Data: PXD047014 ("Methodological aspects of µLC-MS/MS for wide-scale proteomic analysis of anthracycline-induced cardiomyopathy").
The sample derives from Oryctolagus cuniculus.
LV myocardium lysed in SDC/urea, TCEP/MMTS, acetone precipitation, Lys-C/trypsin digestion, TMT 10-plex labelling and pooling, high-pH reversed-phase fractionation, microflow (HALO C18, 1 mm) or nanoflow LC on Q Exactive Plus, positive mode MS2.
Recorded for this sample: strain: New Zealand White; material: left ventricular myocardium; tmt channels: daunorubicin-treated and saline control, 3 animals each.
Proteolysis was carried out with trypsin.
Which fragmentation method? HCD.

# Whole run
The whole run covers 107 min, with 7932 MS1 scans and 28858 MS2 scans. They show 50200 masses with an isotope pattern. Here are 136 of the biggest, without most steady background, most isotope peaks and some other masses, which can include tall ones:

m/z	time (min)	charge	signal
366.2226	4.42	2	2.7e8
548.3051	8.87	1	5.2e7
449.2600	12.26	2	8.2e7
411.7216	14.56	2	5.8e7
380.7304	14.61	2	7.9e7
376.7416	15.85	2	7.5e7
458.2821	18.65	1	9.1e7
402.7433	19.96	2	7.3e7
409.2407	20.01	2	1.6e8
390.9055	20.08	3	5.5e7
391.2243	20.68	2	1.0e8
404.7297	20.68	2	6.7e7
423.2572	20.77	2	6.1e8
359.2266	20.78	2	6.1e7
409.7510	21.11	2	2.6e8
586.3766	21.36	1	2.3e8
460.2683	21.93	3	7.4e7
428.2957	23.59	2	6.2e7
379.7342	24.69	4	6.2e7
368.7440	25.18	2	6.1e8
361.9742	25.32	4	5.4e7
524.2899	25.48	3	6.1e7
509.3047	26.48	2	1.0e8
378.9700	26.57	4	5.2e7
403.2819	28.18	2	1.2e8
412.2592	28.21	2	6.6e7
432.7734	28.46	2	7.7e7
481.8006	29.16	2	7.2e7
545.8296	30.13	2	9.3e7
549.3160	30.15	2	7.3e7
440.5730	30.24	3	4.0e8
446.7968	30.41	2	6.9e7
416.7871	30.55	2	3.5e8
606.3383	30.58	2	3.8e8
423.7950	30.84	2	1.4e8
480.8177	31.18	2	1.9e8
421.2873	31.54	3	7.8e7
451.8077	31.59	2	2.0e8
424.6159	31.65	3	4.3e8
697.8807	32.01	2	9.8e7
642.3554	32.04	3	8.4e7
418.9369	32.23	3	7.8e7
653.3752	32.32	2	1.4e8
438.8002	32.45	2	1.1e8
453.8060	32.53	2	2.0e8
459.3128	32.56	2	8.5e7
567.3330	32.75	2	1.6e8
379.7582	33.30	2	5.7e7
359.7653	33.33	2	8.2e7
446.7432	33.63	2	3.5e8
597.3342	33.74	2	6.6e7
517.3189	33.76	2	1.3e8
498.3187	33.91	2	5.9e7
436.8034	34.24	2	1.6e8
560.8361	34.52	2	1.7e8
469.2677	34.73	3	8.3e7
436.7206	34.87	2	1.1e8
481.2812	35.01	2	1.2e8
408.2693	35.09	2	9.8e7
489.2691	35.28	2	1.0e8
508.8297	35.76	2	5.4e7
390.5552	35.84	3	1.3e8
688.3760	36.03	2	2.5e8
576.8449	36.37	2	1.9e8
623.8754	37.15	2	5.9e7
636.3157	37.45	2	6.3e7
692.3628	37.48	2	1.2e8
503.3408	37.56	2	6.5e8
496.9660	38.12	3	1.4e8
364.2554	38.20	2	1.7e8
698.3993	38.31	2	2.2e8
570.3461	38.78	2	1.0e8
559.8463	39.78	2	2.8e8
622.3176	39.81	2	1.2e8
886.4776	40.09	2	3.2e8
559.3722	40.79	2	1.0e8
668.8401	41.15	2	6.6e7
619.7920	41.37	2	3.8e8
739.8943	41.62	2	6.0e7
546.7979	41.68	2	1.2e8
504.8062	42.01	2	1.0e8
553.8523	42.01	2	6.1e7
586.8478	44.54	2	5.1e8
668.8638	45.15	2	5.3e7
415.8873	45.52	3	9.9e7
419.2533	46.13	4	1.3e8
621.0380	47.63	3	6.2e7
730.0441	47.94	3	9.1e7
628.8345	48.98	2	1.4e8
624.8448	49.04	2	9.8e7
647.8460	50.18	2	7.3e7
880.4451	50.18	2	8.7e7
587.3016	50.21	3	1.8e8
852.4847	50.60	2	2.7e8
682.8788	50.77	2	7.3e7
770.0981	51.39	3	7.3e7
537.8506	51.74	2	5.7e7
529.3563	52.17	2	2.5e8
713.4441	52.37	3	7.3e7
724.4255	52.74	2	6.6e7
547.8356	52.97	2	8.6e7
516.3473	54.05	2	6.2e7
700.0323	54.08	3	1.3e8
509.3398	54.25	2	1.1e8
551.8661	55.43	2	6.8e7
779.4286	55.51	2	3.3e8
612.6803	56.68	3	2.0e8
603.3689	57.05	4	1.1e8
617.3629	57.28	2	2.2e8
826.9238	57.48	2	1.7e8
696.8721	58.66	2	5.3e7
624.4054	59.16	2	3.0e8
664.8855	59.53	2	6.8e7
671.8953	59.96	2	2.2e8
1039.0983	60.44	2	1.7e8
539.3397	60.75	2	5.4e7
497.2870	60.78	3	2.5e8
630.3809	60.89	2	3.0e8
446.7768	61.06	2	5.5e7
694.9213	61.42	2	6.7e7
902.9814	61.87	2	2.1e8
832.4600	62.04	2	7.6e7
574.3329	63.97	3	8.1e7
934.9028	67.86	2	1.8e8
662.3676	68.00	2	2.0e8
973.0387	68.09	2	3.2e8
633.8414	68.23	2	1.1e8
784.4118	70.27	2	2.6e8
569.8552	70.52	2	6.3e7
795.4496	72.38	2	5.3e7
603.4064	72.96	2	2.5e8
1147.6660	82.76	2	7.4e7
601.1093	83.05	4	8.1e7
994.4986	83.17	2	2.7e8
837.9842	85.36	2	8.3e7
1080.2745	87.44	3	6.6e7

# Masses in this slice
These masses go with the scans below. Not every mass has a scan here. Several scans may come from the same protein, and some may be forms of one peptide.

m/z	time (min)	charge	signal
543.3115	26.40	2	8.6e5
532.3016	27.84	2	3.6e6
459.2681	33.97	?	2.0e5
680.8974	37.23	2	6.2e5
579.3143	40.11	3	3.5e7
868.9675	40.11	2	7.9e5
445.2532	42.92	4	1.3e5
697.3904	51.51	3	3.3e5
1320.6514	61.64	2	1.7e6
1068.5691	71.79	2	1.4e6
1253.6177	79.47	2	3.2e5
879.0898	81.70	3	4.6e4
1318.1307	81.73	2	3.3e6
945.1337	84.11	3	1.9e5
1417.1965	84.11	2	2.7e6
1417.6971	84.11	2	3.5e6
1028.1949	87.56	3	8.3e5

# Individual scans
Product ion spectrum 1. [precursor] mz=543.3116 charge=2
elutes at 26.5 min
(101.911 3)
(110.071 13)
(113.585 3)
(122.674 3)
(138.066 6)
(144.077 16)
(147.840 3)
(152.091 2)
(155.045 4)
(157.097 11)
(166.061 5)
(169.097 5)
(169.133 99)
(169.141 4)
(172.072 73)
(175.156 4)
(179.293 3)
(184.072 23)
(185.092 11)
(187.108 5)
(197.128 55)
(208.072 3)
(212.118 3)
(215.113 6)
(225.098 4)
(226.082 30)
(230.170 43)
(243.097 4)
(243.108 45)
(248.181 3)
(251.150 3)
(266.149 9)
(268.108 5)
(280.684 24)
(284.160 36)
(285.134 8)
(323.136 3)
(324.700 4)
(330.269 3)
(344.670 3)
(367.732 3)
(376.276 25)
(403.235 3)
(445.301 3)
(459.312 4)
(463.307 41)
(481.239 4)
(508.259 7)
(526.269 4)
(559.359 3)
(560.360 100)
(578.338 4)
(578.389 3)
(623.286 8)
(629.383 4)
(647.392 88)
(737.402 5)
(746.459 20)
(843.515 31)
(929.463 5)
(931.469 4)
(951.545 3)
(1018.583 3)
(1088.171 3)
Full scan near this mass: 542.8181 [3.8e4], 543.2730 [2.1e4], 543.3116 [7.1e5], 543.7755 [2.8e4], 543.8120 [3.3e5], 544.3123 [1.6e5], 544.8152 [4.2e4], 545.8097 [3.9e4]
Likeliest peptide: NGAPVSPSK(+229.16)
Confidence: secure
Protein: Myomesin-1 (MYOM1, A0A5F9D6W1)
Fragment matches: {"y(1) +K(+229.16)": 376.276, "y(2) +S": 463.307, "y(3) +P": 560.360, "y(4) +S": 647.392, "y(5) +V": 746.459, "y(6) +P": 843.515, "b(2) +NG": 172.072, "b(3) +A": 243.108, "y(2)-18": 445.301, "y(4)-18": 629.383, "b(2)-17": 155.045, "b(3)-18": 225.098, "b(3)-17": 226.082, "b(4)-17": 323.136, "a(2)": 144.077, "a(3)": 215.113, "internal SP-28": 157.097, "internal AP": 169.097, "internal PV-28": 169.133, "internal SP": 185.092, "internal VS": 187.108, "internal PV": 197.128, "internal PVS-18": 266.149, "internal PVS": 284.160, "whole tag": 230.170}

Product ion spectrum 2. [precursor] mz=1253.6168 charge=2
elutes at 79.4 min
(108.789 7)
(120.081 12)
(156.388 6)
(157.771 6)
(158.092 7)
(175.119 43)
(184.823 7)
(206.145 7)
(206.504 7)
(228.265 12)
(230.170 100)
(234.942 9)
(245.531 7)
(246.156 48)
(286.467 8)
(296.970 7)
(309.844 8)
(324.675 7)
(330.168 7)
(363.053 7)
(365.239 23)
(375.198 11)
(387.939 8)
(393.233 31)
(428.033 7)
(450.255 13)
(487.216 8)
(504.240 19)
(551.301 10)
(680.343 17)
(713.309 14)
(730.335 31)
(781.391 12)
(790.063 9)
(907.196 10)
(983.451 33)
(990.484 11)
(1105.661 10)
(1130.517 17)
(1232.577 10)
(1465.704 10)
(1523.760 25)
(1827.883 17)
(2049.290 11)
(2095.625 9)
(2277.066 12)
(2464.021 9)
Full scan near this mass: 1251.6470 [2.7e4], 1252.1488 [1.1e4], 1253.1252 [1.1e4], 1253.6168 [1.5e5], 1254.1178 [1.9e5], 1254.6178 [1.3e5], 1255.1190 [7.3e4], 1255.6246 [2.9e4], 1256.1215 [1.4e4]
Likeliest peptide: (+229.16)-YGTETSN(+0.98)FTVSVFIPEEEAR
Confidence: probable
Protein: Myomesin-1 (MYOM1, A0A5F9D6W1)
Fragment matches: {"y(1) +R": 175.119, "y(2) +A": 246.156, "y(3) +E": 375.198, "y(4) +E": 504.240, "y(6) +PE": 730.335, "y(8) +FI": 990.484, "y(13)": 1523.760, "b(1) +(+229.16)-Y": 393.233, "b(2) +G": 450.255, "b(3) +T": 551.301, "b(4) +E": 680.343, "b(5) +T": 781.391, "b(7) +SN(+0.98)": 983.451, "b(8) +F": 1130.517, "y(1)-17": 158.092, "y(4)-17": 487.216, "y(6)-17": 713.309, "a(1)": 365.239, "Imm-F": 120.081, "whole tag": 230.170}

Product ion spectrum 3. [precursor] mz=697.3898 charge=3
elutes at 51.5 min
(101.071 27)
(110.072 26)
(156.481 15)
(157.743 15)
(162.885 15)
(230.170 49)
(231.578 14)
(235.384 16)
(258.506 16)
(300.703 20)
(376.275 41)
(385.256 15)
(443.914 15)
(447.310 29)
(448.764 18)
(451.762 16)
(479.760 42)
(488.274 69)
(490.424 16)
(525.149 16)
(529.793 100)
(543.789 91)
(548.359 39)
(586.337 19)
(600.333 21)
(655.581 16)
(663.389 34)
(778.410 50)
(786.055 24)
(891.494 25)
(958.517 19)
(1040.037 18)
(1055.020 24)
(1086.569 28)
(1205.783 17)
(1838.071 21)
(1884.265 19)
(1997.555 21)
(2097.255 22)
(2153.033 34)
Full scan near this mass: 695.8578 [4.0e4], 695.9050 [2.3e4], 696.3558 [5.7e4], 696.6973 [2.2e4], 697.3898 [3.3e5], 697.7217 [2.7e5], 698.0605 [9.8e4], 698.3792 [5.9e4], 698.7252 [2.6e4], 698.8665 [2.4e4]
Likeliest peptide: (+229.16)-RLEESNQILDDTAK(+229.16)
Confidence: secure
Protein: Transport and Golgi organization protein 1 homolog (MIA3, G1TM48)
Fragment matches: {"y(1) +K(+229.16)": 376.275, "y(2) +A": 447.310, "y(3) +T": 548.359, "y(4) +D": 663.389, "y(5) +D": 778.410, "y(6) +L": 891.494, "b(6)": 958.517, "b(6)(2+)": 479.760, "b(7) +Q": 1086.569, "b(7)(2+)": 543.789, "b(8)(2+) +I": 600.333, "Imm-Q": 101.071, "whole tag": 230.170}

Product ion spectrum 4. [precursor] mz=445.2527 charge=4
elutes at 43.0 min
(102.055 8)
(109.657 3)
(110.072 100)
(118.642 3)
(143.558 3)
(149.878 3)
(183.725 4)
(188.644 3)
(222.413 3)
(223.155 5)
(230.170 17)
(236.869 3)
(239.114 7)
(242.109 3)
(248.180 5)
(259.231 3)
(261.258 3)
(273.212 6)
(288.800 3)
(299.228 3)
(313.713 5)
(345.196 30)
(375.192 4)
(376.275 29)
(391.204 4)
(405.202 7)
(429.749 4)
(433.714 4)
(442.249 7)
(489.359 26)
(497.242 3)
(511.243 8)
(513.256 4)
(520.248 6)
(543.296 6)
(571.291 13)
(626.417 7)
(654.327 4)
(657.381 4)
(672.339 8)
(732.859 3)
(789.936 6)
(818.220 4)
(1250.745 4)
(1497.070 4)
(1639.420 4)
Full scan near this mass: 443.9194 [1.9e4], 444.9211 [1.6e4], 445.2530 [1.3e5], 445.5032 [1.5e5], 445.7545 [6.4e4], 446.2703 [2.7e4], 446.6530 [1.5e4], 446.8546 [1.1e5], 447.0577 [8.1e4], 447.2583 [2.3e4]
Likeliest peptide: (+229.16)-DPETHTELHIK(+229.16)
Confidence: secure
Protein: Transport and Golgi organization protein 1 homolog (MIA3, G1TM48)
Fragment matches: {"y(1) +K(+229.16)": 376.275, "y(2) +I": 489.359, "y(3) +H": 626.417, "y(3)(2+)": 313.713, "b(1) +(+229.16)-D": 345.196, "b(2) +P": 442.249, "b(3) +E": 571.291, "b(4) +T": 672.339, "b(5)(2+) +H": 405.202, "b(7)(2+) +TE": 520.248, "b(4)-18": 654.327, "b(7)-18(2+)": 511.243, "a(3)": 543.296, "internal TH": 239.114, "Imm-E": 102.055, "Imm-H": 110.072, "whole tag": 230.170}

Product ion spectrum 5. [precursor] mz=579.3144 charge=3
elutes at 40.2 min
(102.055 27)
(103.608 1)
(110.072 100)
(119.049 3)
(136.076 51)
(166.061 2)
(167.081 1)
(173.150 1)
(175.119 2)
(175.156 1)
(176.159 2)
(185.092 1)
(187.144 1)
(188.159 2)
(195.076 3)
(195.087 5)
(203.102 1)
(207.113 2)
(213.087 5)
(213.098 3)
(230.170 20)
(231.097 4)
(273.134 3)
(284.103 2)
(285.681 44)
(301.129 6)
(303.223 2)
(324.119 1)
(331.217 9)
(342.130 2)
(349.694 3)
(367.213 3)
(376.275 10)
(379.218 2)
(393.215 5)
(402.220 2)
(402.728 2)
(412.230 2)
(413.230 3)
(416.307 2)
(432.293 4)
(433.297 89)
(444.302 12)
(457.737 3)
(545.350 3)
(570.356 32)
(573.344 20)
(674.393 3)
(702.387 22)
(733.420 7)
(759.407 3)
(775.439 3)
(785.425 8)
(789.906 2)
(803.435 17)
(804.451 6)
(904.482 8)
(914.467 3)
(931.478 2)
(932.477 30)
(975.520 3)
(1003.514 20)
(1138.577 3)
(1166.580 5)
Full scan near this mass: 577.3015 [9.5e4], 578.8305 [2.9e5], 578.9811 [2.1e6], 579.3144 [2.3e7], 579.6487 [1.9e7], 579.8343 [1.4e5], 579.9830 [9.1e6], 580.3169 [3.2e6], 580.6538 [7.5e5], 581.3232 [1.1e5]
Likeliest peptide: (+229.16)-TLEETEAYHGK(+229.16)
Confidence: secure
Protein: Myomesin-1 (MYOM1, A0A5F9D6W1)
Fragment matches: {"y(1) +K(+229.16)": 376.275, "y(2) +G": 433.297, "y(3) +H": 570.356, "y(3)(2+)": 285.681, "y(4) +Y": 733.420, "y(4)(2+)": 367.213, "y(5) +A": 804.451, "y(5)(2+)": 402.728, "b(1) +(+229.16)-T": 331.217, "b(2) +L": 444.302, "b(3) +E": 573.344, "b(4) +E": 702.387, "b(5) +T": 803.435, "b(6) +E": 932.477, "b(7) +A": 1003.514, "b(8) +Y": 1166.580, "b(5)-18": 785.425, "b(6)-18": 914.467, "a(1)": 303.223, "a(2)": 416.307, "a(3)": 545.350, "a(4)": 674.393, "a(5)": 775.439, "a(6)": 904.482, "a(7)": 975.520, "a(8)": 1138.577, "internal HG": 195.087, "internal ET-28": 203.102, "internal ET-18": 213.087, "internal ET": 231.097, "internal YH-28": 273.134, "internal YH": 301.129, "Imm-E": 102.055, "Imm-H": 110.072, "Imm-Y": 136.076, "whole tag": 230.170}

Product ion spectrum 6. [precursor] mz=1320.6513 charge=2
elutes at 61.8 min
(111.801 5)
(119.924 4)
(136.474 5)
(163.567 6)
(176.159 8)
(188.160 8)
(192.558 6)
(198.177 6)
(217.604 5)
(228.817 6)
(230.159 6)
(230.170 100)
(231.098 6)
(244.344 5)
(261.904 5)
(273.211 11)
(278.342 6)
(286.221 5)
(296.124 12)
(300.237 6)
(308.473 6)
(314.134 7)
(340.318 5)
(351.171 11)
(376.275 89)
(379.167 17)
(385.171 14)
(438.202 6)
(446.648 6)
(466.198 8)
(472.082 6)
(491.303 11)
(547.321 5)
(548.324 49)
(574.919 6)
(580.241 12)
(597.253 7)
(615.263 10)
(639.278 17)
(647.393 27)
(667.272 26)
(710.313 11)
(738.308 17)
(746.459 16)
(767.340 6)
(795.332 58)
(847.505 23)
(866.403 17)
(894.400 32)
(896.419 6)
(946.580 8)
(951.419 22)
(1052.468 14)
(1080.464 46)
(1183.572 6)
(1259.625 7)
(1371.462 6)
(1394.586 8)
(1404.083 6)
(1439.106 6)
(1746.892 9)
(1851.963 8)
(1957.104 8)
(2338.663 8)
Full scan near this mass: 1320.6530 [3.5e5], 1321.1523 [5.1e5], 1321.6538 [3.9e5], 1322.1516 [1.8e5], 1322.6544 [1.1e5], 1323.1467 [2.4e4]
Likeliest peptide: (+229.16)-C(+45.99)SNSAGVGEPSEATEVTVVGDK(+229.16)
Confidence: secure
Protein: Myomesin-1 (MYOM1, A0A5F9D6W1)
Fragment matches: {"y(1) +K(+229.16)": 376.275, "y(2) +D": 491.303, "y(3) +G": 548.324, "y(4) +V": 647.393, "y(5) +V": 746.459, "y(6) +T": 847.505, "y(7) +V": 946.580, "y(15)": 1746.892, "b(1) +(+229.16)-C(+45.99)": 379.167, "b(2) +S": 466.198, "b(3) +N": 580.241, "b(4) +S": 667.272, "b(5) +A": 738.308, "b(6) +G": 795.332, "b(7) +V": 894.400, "b(8) +G": 951.419, "b(9) +E": 1080.464, "a(1)": 351.171, "a(2)": 438.202, "a(4)": 639.278, "a(5)": 710.313, "a(6)": 767.340, "a(7)": 866.403, "a(9)": 1052.468, "internal TE": 231.098, "internal EPS-18": 296.124, "internal EPS": 314.134, "internal PSEA": 385.171, "internal PSEATE": 615.263, "whole tag": 230.170}

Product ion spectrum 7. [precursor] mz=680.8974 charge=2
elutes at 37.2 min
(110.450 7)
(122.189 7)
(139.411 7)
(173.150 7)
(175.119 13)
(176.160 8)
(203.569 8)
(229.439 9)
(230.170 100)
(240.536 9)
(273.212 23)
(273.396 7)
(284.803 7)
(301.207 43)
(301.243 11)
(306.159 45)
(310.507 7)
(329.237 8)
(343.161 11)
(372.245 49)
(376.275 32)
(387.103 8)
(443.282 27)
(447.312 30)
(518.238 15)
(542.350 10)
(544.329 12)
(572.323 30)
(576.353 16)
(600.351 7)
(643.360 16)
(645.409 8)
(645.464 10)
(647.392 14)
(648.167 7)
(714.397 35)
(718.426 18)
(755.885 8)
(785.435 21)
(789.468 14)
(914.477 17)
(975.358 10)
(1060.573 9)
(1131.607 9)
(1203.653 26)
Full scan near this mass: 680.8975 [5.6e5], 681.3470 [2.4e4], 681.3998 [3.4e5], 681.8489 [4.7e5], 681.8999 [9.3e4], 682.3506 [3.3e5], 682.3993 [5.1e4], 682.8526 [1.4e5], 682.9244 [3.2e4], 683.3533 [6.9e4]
Likeliest peptide: (+229.16)-AAAEAAAEAK(+229.16)
Confidence: secure
Protein: Melanoma-associated antigen D1 (MAGED2, A0A5F9DFR5)
Fragment matches: {"y(1) +K(+229.16)": 376.275, "y(2) +A": 447.312, "y(3) +E": 576.353, "y(4) +A": 647.392, "y(5) +A": 718.426, "y(6) +A": 789.468, "y(9) +AAE": 1060.573, "b(1) +(+229.16)-A": 301.207, "b(2) +A": 372.245, "b(3) +A": 443.282, "b(4) +E": 572.323, "b(5) +A": 643.360, "b(6) +A": 714.397, "b(7) +A": 785.435, "b(8) +E": 914.477, "a(1)": 273.212, "a(4)": 544.329, "internal AAEA": 343.161, "whole tag": 230.170}

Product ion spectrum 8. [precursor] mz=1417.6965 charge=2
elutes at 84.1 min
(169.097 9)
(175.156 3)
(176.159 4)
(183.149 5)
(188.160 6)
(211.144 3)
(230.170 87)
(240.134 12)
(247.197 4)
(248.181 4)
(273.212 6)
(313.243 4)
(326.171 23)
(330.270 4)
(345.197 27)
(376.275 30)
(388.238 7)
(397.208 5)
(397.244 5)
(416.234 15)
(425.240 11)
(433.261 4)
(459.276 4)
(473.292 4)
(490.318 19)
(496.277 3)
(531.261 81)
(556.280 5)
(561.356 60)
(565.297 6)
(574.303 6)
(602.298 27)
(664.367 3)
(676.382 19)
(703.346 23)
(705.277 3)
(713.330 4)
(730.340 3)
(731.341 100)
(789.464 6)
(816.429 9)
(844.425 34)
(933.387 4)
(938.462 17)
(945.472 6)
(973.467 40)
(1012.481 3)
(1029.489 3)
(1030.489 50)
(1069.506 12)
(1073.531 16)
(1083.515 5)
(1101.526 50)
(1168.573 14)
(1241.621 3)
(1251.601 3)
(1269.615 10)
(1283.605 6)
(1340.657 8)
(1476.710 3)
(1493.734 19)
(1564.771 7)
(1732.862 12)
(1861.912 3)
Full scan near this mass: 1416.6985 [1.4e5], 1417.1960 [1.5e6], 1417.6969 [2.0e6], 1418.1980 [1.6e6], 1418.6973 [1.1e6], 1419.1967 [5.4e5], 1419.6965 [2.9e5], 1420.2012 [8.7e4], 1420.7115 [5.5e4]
Likeliest peptide: (+229.16)-DADAEIEGAPAAPLDVMC(+45.99)LDANK(+229.16) selected as M+1
Confidence: secure
Protein: Myomesin-1 (MYOM1, A0A5F9D6W1)
Fragment matches: {"y(1) +K(+229.16)": 376.275, "y(2) +N": 490.318, "y(3) +A": 561.356, "y(4) +D": 676.382, "y(5) +L": 789.464, "y(6) +C(+45.99)": 938.462, "y(7) +M": 1069.506, "y(8) +V": 1168.573, "y(9) +D": 1283.605, "y(11) +PL": 1493.734, "y(12) +A": 1564.771, "y(14) +PA": 1732.862, "b(1) +(+229.16)-D": 345.197, "b(2) +A": 416.234, "b(3) +D": 531.261, "b(4) +A": 602.298, "b(5) +E": 731.341, "b(6) +I": 844.425, "b(7) +E": 973.467, "b(8) +G": 1030.489, "b(9) +A": 1101.526, "b(11) +PA": 1269.615, "b(12) +A": 1340.657, "y(2)-17": 473.292, "y(11)-17": 1476.710, "b(5)-18": 713.330, "b(8)-18": 1012.481, "b(9)-18": 1083.515, "b(11)-18": 1251.601, "a(2)": 388.238, "a(4)": 574.303, "a(5)": 703.346, "a(6)": 816.429, "a(7)": 945.472, "a(9)": 1073.531, "a(11)": 1241.621, "internal AP": 169.097, "internal PL-28": 183.149, "internal PL": 211.144, "internal APA": 240.134, "internal PLD": 326.171, "internal APLD": 397.208, "internal PLDV": 425.240, "internal PLDVM": 556.280, "internal PAAPLD": 565.297, "internal PLDVMC(+45.99)": 705.277, "whole tag": 230.170}

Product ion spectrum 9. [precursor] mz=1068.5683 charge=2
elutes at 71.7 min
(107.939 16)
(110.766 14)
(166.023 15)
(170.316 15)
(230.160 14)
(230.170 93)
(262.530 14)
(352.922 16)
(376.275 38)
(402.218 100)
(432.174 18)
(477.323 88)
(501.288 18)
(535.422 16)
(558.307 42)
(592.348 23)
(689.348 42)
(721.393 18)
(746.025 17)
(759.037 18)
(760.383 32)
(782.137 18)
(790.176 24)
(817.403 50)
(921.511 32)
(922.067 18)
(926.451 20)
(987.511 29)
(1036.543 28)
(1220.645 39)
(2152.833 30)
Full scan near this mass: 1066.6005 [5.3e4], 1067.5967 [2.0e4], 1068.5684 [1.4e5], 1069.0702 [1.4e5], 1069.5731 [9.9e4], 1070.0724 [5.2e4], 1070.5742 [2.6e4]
Likeliest peptide: (+229.16)-GDVGMAGVAIDTVEDTK(+229.16)
Confidence: secure
Protein: Methylmalonyl-CoA mutase, mitochondrial (MMUT, G1SQB1)
Fragment matches: {"y(1) +K(+229.16)": 376.275, "y(2) +T": 477.323, "y(3) +D": 592.348, "y(4) +E": 721.393, "y(6) +TV": 921.511, "y(7) +D": 1036.543, "y(9) +AI": 1220.645, "b(2) +(+229.16)-GD": 402.218, "b(3) +V": 501.288, "b(4) +G": 558.307, "b(5) +M": 689.348, "b(6) +A": 760.383, "b(7) +G": 817.403, "b(9) +VA": 987.511, "whole tag": 230.170}

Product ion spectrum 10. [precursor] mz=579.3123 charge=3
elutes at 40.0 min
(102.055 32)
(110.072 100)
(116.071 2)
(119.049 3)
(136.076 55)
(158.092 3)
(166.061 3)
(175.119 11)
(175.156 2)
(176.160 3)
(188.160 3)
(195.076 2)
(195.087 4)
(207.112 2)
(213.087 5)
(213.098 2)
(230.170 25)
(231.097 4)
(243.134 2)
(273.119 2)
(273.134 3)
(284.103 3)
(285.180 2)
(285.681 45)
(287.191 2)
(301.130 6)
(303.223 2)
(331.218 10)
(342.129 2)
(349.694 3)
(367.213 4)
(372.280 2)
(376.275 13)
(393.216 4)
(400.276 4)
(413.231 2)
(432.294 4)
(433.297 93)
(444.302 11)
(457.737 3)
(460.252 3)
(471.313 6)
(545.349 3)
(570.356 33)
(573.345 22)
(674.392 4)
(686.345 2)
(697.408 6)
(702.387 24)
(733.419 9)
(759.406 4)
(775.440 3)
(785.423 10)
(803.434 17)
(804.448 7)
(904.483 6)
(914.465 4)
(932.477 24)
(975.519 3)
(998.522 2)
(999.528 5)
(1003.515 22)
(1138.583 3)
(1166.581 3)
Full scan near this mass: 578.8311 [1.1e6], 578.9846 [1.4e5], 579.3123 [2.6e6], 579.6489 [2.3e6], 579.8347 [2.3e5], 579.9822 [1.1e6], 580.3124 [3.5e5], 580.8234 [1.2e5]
Same precursor as scan 5 and at about the same time. The peaks in common include scan 5's b(7), b(8), y(1), y(2), y(3), y(3)(2+), y(4) and y(4)(2+).
Likeliest peptide: (+229.16)-TLEETEAYHGK(+229.16)
Confidence: secure
Protein: Myomesin-1 (MYOM1, A0A5F9D6W1)
Fragment matches: {"y(1) +K(+229.16)": 376.275, "y(2) +G": 433.297, "y(3) +H": 570.356, "y(3)(2+)": 285.681, "y(4) +Y": 733.419, "y(4)(2+)": 367.213, "b(1) +(+229.16)-T": 331.218, "b(2) +L": 444.302, "b(3) +E": 573.345, "b(4) +E": 702.387, "b(5) +T": 803.434, "b(6) +E": 932.477, "b(7) +A": 1003.515, "b(8) +Y": 1166.581, "b(5)-18": 785.423, "b(6)-18": 914.465, "a(1)": 303.223, "a(3)": 545.349, "a(4)": 674.392, "a(5)": 775.440, "a(6)": 904.483, "a(7)": 975.519, "a(8)": 1138.583, "internal HG": 195.087, "internal ET-18": 213.087, "internal ET": 231.097, "internal LE": 243.134, "internal YH-28": 273.134, "internal YH": 301.130, "Imm-E": 102.055, "Imm-H": 110.072, "Imm-Y": 136.076, "whole tag": 230.170}

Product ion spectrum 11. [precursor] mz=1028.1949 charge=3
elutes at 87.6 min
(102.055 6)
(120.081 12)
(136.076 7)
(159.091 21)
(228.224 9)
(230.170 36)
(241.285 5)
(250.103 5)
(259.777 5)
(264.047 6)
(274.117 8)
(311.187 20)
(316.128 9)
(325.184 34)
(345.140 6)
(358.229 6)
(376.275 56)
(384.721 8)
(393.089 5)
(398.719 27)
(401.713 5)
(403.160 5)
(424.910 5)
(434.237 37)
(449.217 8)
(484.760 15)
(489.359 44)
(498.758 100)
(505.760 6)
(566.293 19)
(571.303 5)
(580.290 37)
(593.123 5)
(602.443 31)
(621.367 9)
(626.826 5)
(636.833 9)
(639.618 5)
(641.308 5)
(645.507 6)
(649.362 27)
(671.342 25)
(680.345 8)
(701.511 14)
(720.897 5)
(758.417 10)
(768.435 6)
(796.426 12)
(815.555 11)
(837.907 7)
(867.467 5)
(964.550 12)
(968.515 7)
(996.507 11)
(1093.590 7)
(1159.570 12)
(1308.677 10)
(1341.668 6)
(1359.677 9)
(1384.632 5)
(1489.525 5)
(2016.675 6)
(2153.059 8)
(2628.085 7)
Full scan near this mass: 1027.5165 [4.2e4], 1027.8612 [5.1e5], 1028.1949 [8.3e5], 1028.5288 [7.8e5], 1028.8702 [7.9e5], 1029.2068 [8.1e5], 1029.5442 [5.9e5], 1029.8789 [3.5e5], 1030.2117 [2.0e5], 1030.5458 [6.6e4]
Likeliest peptide: (+229.16)-QGPHFAEYLSWEVTNEC(+45.99)NVLLK(+229.16) selected as M+1
Confidence: secure
Protein: Myomesin-1 (MYOM1, A0A5F9D6W1)
Fragment matches: {"y(1) +K(+229.16)": 376.275, "y(2) +L": 489.359, "y(3) +L": 602.443, "y(4) +V": 701.511, "y(5) +N": 815.555, "y(6) +C(+45.99)": 964.550, "y(7) +E": 1093.590, "y(9) +TN": 1308.677, "b(1) +(+229.16)-Q": 358.229, "b(4) +GPH": 649.362, "b(4)(2+)": 325.184, "b(5) +F": 796.426, "b(5)(2+)": 398.719, "b(6) +A": 867.467, "b(6)(2+)": 434.237, "b(7) +E": 996.507, "b(7)(2+)": 498.758, "b(8) +Y": 1159.570, "b(8)(2+)": 580.290, "b(9)(2+) +L": 636.833, "b(10) +S": 1359.677, "b(10)(2+)": 680.345, "b(12)(2+) +WE": 837.907, "b(10)-18": 1341.668, "b(10)-18(2+)": 671.342, "a(4)": 621.367, "a(5)": 768.435, "a(7)": 968.515, "internal C(+45.99)N": 264.047, "internal SW": 274.117, "internal WE": 316.128, "internal TNE": 345.140, "internal NEC(+45.99)": 393.089, "internal SWE": 403.160, "Imm-E": 102.055, "Imm-F": 120.081, "Imm-Y": 136.076, "Imm-W": 159.091, "whole tag": 230.170}

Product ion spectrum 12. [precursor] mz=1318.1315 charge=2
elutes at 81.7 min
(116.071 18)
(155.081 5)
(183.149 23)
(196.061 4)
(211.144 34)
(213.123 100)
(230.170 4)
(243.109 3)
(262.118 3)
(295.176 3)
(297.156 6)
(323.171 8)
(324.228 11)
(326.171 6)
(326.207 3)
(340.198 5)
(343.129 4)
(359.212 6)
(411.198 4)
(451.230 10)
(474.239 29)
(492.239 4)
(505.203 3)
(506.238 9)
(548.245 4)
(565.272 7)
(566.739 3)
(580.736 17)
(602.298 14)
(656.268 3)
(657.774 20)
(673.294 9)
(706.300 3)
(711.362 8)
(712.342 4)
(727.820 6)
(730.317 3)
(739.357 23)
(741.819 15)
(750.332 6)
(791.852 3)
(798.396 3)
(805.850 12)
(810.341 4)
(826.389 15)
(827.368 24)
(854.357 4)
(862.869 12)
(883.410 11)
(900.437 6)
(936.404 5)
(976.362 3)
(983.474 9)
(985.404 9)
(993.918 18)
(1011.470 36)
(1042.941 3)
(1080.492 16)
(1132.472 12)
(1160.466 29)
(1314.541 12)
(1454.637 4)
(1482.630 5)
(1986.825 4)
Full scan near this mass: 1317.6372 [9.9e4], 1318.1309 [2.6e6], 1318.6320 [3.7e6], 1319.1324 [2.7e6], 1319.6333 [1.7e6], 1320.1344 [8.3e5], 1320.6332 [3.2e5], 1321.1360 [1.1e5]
Likeliest peptide: (+229.16)-EDQHSGQC(+45.99)PGPAQNFDPLILPP
Confidence: secure
Protein: Fetuin B (FETUB, G1SEK8)
Fragment matches: {"y(1) +P": 116.071, "y(2) +P": 213.123, "y(3) +L": 326.207, "b(1) +(+229.16)-E": 359.212, "b(2) +D": 474.239, "b(3) +Q": 602.298, "b(4) +H": 739.357, "b(5) +S": 826.389, "b(6) +G": 883.410, "b(7) +Q": 1011.470, "b(8) +C(+45.99)": 1160.466, "b(10) +PG": 1314.541, "b(11)(2+) +P": 706.300, "b(12) +A": 1482.630, "b(12)(2+)": 741.819, "b(13)(2+) +Q": 805.850, "b(14)(2+) +N": 862.869, "b(15)(2+) +F": 936.404, "b(16) +D": 1986.825, "b(16)(2+)": 993.918, "b(14)-17(2+)": 854.357, "b(16)-17(2+)": 985.404, "a(4)": 711.362, "a(5)": 798.396, "a(7)": 983.474, "a(8)": 1132.472, "a(12)": 1454.637, "internal PG": 155.081, "internal PL-28": 183.149, "internal PL": 211.144, "internal QN": 243.109, "internal NF": 262.118, "internal PAQ": 297.156, "internal PGPA": 323.171, "internal PLI": 324.228, "internal DPL": 326.171, "internal PAQN": 411.198, "internal PGPAQ": 451.230, "internal QNFD": 505.203, "internal PGPAQN": 565.272, "internal PAQNFD": 673.294, "whole tag": 230.170}

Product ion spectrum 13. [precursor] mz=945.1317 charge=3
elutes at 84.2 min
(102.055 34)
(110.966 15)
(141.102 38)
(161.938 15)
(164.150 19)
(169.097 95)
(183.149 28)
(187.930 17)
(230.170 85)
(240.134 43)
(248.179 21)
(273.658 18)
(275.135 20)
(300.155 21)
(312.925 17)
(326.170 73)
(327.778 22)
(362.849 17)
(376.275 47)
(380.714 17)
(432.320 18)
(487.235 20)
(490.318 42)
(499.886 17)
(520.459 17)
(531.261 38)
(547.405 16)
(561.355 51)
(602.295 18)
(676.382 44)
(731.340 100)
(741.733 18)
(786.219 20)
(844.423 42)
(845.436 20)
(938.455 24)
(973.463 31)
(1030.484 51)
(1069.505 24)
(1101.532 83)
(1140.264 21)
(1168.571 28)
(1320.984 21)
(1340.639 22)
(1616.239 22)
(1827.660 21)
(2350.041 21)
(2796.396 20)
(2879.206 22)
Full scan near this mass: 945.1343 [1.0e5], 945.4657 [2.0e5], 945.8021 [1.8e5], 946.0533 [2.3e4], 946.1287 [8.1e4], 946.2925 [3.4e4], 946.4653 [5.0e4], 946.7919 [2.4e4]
Likeliest peptide: (+229.16)-DADAEIEGAPAAPLDVMC(+45.99)LDANK(+229.16)
Confidence: secure
Protein: Myomesin-1 (MYOM1, A0A5F9D6W1)
Fragment matches: {"y(1) +K(+229.16)": 376.275, "y(2) +N": 490.318, "y(3) +A": 561.355, "y(4) +D": 676.382, "y(6) +C(+45.99)L": 938.455, "y(7) +M": 1069.505, "y(8) +V": 1168.571, "b(3) +(+229.16)-DAD": 531.261, "b(4) +A": 602.295, "b(5) +E": 731.340, "b(6) +I": 844.423, "b(7) +E": 973.463, "b(8) +G": 1030.484, "b(9) +A": 1101.532, "b(12) +PAA": 1340.639, "internal AP-28": 141.102, "internal AP": 169.097, "internal APA": 240.134, "internal IEG": 300.155, "internal PLD": 326.170, "Imm-E": 102.055, "whole tag": 230.170}

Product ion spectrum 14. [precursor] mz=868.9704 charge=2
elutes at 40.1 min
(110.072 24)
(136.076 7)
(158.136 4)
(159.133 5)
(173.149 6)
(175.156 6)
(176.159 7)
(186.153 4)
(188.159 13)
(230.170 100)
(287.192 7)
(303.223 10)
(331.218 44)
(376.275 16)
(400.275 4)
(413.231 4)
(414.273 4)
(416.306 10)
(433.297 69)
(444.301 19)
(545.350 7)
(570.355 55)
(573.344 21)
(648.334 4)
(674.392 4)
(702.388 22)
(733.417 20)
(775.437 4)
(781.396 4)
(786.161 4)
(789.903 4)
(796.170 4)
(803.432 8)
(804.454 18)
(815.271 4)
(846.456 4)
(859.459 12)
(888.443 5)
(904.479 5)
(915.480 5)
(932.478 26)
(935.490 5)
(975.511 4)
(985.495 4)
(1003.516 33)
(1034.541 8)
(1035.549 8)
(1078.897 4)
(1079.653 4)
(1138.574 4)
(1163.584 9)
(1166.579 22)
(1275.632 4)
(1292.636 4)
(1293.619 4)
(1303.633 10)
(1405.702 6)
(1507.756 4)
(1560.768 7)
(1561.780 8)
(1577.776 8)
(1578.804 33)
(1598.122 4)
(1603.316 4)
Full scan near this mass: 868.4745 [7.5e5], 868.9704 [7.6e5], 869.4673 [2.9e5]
Likeliest peptide: (+229.16)-TLEETEAYHGK(+229.16) selected as M+1
Confidence: secure
Protein: Myomesin-1 (MYOM1, A0A5F9D6W1)
Fragment matches: {"y(1) +K(+229.16)": 376.275, "y(2) +G": 433.297, "y(3) +H": 570.355, "y(4) +Y": 733.417, "y(5) +A": 804.454, "y(7) +TE": 1034.541, "y(8) +E": 1163.584, "y(9) +E": 1292.636, "y(10) +L": 1405.702, "b(1) +(+229.16)-T": 331.218, "b(2) +L": 444.301, "b(3) +E": 573.344, "b(4) +E": 702.388, "b(5) +T": 803.432, "b(6) +E": 932.478, "b(7) +A": 1003.516, "b(8) +Y": 1166.579, "b(9) +H": 1303.633, "y(6)-18": 915.480, "b(7)-18": 985.495, "a(1)": 303.223, "a(2)": 416.306, "a(3)": 545.350, "a(4)": 674.392, "a(5)": 775.437, "a(6)": 904.479, "a(8)": 1138.574, "a(9)": 1275.632, "prec-18(2+)": 859.459, "Imm-H": 110.072, "Imm-Y": 136.076, "whole tag": 230.170, "y(7) M+1": 1035.549}

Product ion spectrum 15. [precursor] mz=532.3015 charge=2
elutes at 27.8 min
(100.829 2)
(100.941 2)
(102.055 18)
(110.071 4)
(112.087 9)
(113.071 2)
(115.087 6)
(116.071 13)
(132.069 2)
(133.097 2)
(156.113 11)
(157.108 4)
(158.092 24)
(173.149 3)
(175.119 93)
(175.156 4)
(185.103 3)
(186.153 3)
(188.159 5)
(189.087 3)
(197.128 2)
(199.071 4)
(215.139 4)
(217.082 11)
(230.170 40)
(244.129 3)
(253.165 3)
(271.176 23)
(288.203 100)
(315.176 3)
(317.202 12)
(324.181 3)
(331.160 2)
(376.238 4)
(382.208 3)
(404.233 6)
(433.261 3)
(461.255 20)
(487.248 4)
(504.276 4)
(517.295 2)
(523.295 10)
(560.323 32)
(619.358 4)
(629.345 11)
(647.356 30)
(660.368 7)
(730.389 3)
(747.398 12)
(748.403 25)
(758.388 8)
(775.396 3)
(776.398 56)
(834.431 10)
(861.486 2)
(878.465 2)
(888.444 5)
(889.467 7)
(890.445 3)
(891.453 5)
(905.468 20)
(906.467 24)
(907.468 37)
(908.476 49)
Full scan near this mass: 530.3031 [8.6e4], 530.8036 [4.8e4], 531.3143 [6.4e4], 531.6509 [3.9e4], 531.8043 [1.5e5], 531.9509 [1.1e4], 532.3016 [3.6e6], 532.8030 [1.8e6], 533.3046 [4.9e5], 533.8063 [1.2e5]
Likeliest peptide: (+229.16)-SSGVSEIR
Confidence: secure
Protein: Heat shock protein beta-1 (HSPB1, G1T3V2)
Fragment matches: {"y(1) +R": 175.119, "y(2) +I": 288.203, "y(4) +SE": 504.276, "y(6) +GV": 660.368, "y(7) +S": 747.398, "b(1) +(+229.16)-S": 317.202, "b(2) +S": 404.233, "b(3) +G": 461.255, "b(4) +V": 560.323, "b(5) +S": 647.356, "b(6) +E": 776.398, "y(1)-18": 157.108, "y(1)-17": 158.092, "y(2)-17": 271.176, "y(4)-17": 487.248, "y(4)-17(2+)": 244.129, "b(5)-18": 629.345, "b(6)-18": 758.388, "a(2)": 376.238, "a(3)": 433.261, "a(5)": 619.358, "a(6)": 748.403, "prec-18(2+)": 523.295, "internal SE-28": 189.087, "internal SE-18": 199.071, "internal SE": 217.082, "internal SGVS": 331.160, "Imm-E": 102.055, "Imm-R-17": 112.087, "whole tag": 230.170}

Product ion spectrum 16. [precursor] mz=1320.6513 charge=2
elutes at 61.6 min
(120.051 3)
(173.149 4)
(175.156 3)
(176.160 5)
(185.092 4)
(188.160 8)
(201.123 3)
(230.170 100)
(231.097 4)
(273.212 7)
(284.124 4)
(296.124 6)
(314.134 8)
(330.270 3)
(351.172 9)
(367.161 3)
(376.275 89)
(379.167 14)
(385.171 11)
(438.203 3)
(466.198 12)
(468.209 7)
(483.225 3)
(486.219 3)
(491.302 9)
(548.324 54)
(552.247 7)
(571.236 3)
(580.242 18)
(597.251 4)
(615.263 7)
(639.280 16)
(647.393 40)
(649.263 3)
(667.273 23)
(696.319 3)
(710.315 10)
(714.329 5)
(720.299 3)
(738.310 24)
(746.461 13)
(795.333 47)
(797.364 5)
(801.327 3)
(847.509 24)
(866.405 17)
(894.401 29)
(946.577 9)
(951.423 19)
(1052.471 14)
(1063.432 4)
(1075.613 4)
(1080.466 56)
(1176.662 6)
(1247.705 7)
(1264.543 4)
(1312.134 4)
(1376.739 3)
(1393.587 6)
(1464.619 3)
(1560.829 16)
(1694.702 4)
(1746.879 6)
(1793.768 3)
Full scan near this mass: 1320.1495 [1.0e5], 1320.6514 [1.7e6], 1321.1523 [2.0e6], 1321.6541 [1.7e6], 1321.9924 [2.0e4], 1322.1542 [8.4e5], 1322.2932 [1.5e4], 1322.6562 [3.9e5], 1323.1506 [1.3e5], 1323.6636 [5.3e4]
The same precursor as scan 6 and at about the same time. Shared peaks include scan 6's y(1), y(2), y(3), y(4), y(5), y(6), y(7) and y(15).
Likeliest peptide: (+229.16)-C(+45.99)SNSAGVGEPSEATEVTVVGDK(+229.16)
Confidence: secure
Protein: Myomesin-1 (MYOM1, A0A5F9D6W1)
Fragment matches: {"y(1) +K(+229.16)": 376.275, "y(2) +D": 491.302, "y(3) +G": 548.324, "y(4) +V": 647.393, "y(5) +V": 746.461, "y(6) +T": 847.509, "y(7) +V": 946.577, "y(8) +E": 1075.613, "y(9) +T": 1176.662, "y(10) +A": 1247.705, "y(11) +E": 1376.739, "y(13) +PS": 1560.829, "y(15) +GE": 1746.879, "b(1) +(+229.16)-C(+45.99)": 379.167, "b(2) +S": 466.198, "b(3) +N": 580.242, "b(4) +S": 667.273, "b(5) +A": 738.310, "b(6) +G": 795.333, "b(7) +V": 894.401, "b(8) +G": 951.423, "b(9) +E": 1080.466, "b(11) +PS": 1264.543, "b(12) +E": 1393.587, "b(13) +A": 1464.619, "b(4)-18": 649.263, "b(5)-18": 720.299, "b(9)-17": 1063.432, "a(1)": 351.172, "a(2)": 438.203, "a(3)": 552.247, "a(4)": 639.280, "a(5)": 710.315, "a(7)": 866.405, "a(9)": 1052.471, "prec-17(2+)": 1312.134, "internal PS": 185.092, "internal VT": 201.123, "internal TE": 231.097, "internal GEP": 284.124, "internal EPS-18": 296.124, "internal EPS": 314.134, "internal PSEA": 385.171, "internal PSEAT": 486.219, "internal PSEATE": 615.263, "whole tag": 230.170}

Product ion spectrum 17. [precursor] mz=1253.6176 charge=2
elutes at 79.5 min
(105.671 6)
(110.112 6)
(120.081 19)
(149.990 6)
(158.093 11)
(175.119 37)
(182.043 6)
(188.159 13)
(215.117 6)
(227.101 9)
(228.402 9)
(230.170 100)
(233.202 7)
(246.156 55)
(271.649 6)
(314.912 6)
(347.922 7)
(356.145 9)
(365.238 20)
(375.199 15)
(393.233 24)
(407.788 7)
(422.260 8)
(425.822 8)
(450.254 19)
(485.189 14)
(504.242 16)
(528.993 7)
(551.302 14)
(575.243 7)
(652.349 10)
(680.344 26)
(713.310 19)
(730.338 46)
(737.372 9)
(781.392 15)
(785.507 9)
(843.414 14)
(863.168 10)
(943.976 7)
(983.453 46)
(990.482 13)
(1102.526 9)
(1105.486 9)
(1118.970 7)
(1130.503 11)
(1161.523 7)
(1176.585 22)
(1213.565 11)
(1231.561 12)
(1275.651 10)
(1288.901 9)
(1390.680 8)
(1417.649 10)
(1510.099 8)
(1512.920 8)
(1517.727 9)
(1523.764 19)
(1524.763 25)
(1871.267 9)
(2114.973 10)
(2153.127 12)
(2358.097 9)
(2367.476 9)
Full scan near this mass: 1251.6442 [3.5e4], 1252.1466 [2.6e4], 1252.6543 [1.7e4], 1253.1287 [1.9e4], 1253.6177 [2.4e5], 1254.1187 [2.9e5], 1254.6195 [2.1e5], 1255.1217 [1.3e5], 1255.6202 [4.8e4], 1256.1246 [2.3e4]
Same precursor as scan 2 and at about the same time. Shared peaks include that scan's b(8), y(1), y(2), y(3), y(4), y(6), y(8) and y(13).
Likeliest peptide: (+229.16)-YGTETSN(+0.98)FTVSVFIPEEEAR
Confidence: secure
Protein: Myomesin-1 (MYOM1, A0A5F9D6W1)
Fragment matches: {"y(1) +R": 175.119, "y(2) +A": 246.156, "y(3) +E": 375.199, "y(4) +E": 504.242, "y(6) +PE": 730.338, "y(7) +I": 843.414, "y(8) +F": 990.482, "y(10) +SV": 1176.585, "y(11) +V": 1275.651, "y(13) +FT": 1523.764, "b(1) +(+229.16)-Y": 393.233, "b(2) +G": 450.254, "b(3) +T": 551.302, "b(4) +E": 680.344, "b(5) +T": 781.392, "b(7) +SN(+0.98)": 983.453, "b(8) +F": 1130.503, "b(9) +T": 1231.561, "b(11) +VS": 1417.649, "y(1)-17": 158.093, "y(6)-17": 713.310, "b(9)-18": 1213.565, "b(17)-17": 2114.973, "a(1)": 365.238, "a(2)": 422.260, "a(4)": 652.349, "a(8)": 1102.526, "internal PE": 227.101, "internal PEE": 356.145, "internal PEEE": 485.189, "Imm-F": 120.081, "whole tag": 230.170, "y(13) M+1": 1524.763}

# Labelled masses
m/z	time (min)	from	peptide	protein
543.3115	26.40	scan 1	NGAPVSPSK(+229.16)	MYOM1
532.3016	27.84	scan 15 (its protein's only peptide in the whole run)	(+229.16)-SSGVSEIR	HSPB1 (rests on one peptide)
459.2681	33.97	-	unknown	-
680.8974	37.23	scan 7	(+229.16)-AAAEAAAEAK(+229.16)	MAGED2
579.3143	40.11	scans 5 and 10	(+229.16)-TLEETEAYHGK(+229.16)	MYOM1
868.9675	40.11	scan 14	(+229.16)-TLEETEAYHGK(+229.16) selected as M+1	MYOM1
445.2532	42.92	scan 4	(+229.16)-DPETHTELHIK(+229.16)	MIA3
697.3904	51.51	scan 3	(+229.16)-RLEESNQILDDTAK(+229.16)	MIA3
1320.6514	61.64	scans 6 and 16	(+229.16)-C(+45.99)SNSAGVGEPSEATEVTVVGDK(+229.16)	MYOM1
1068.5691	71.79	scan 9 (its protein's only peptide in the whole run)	(+229.16)-GDVGMAGVAIDTVEDTK(+229.16)	MMUT (rests on one peptide)
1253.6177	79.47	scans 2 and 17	(+229.16)-YGTETSN(+0.98)FTVSVFIPEEEAR	MYOM1
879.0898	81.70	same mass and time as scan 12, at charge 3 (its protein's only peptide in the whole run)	(+229.16)-EDQHSGQC(+45.99)PGPAQNFDPLILPP	FETUB (rests on one peptide)
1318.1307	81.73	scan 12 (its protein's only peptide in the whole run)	(+229.16)-EDQHSGQC(+45.99)PGPAQNFDPLILPP	FETUB (rests on one peptide)
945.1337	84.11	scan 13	(+229.16)-DADAEIEGAPAAPLDVMC(+45.99)LDANK(+229.16)	MYOM1
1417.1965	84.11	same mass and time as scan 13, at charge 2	(+229.16)-DADAEIEGAPAAPLDVMC(+45.99)LDANK(+229.16)	MYOM1
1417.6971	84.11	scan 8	(+229.16)-DADAEIEGAPAAPLDVMC(+45.99)LDANK(+229.16) selected as M+1	MYOM1
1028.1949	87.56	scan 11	(+229.16)-QGPHFAEYLSWEVTNEC(+45.99)NVLLK(+229.16) selected as M+1	MYOM1

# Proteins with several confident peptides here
- Scans 1, 2, 5, 6, 8, 10, 11, 13, 14, 16 and 17: 6 peptides of Myomesin-1 (MYOM1, A0A5F9D6W1). These scans cover residues 280-290, 469-477, 524-546, 737-758, 1379-1400 and 1675-1694 of its 1704 residues.
- Scans 3 and 4: 2 peptides of Transport and Golgi organization protein 1 homolog (MIA3, G1TM48). These scans cover residues 456-466 and 1283-1296 of its 1934 residues.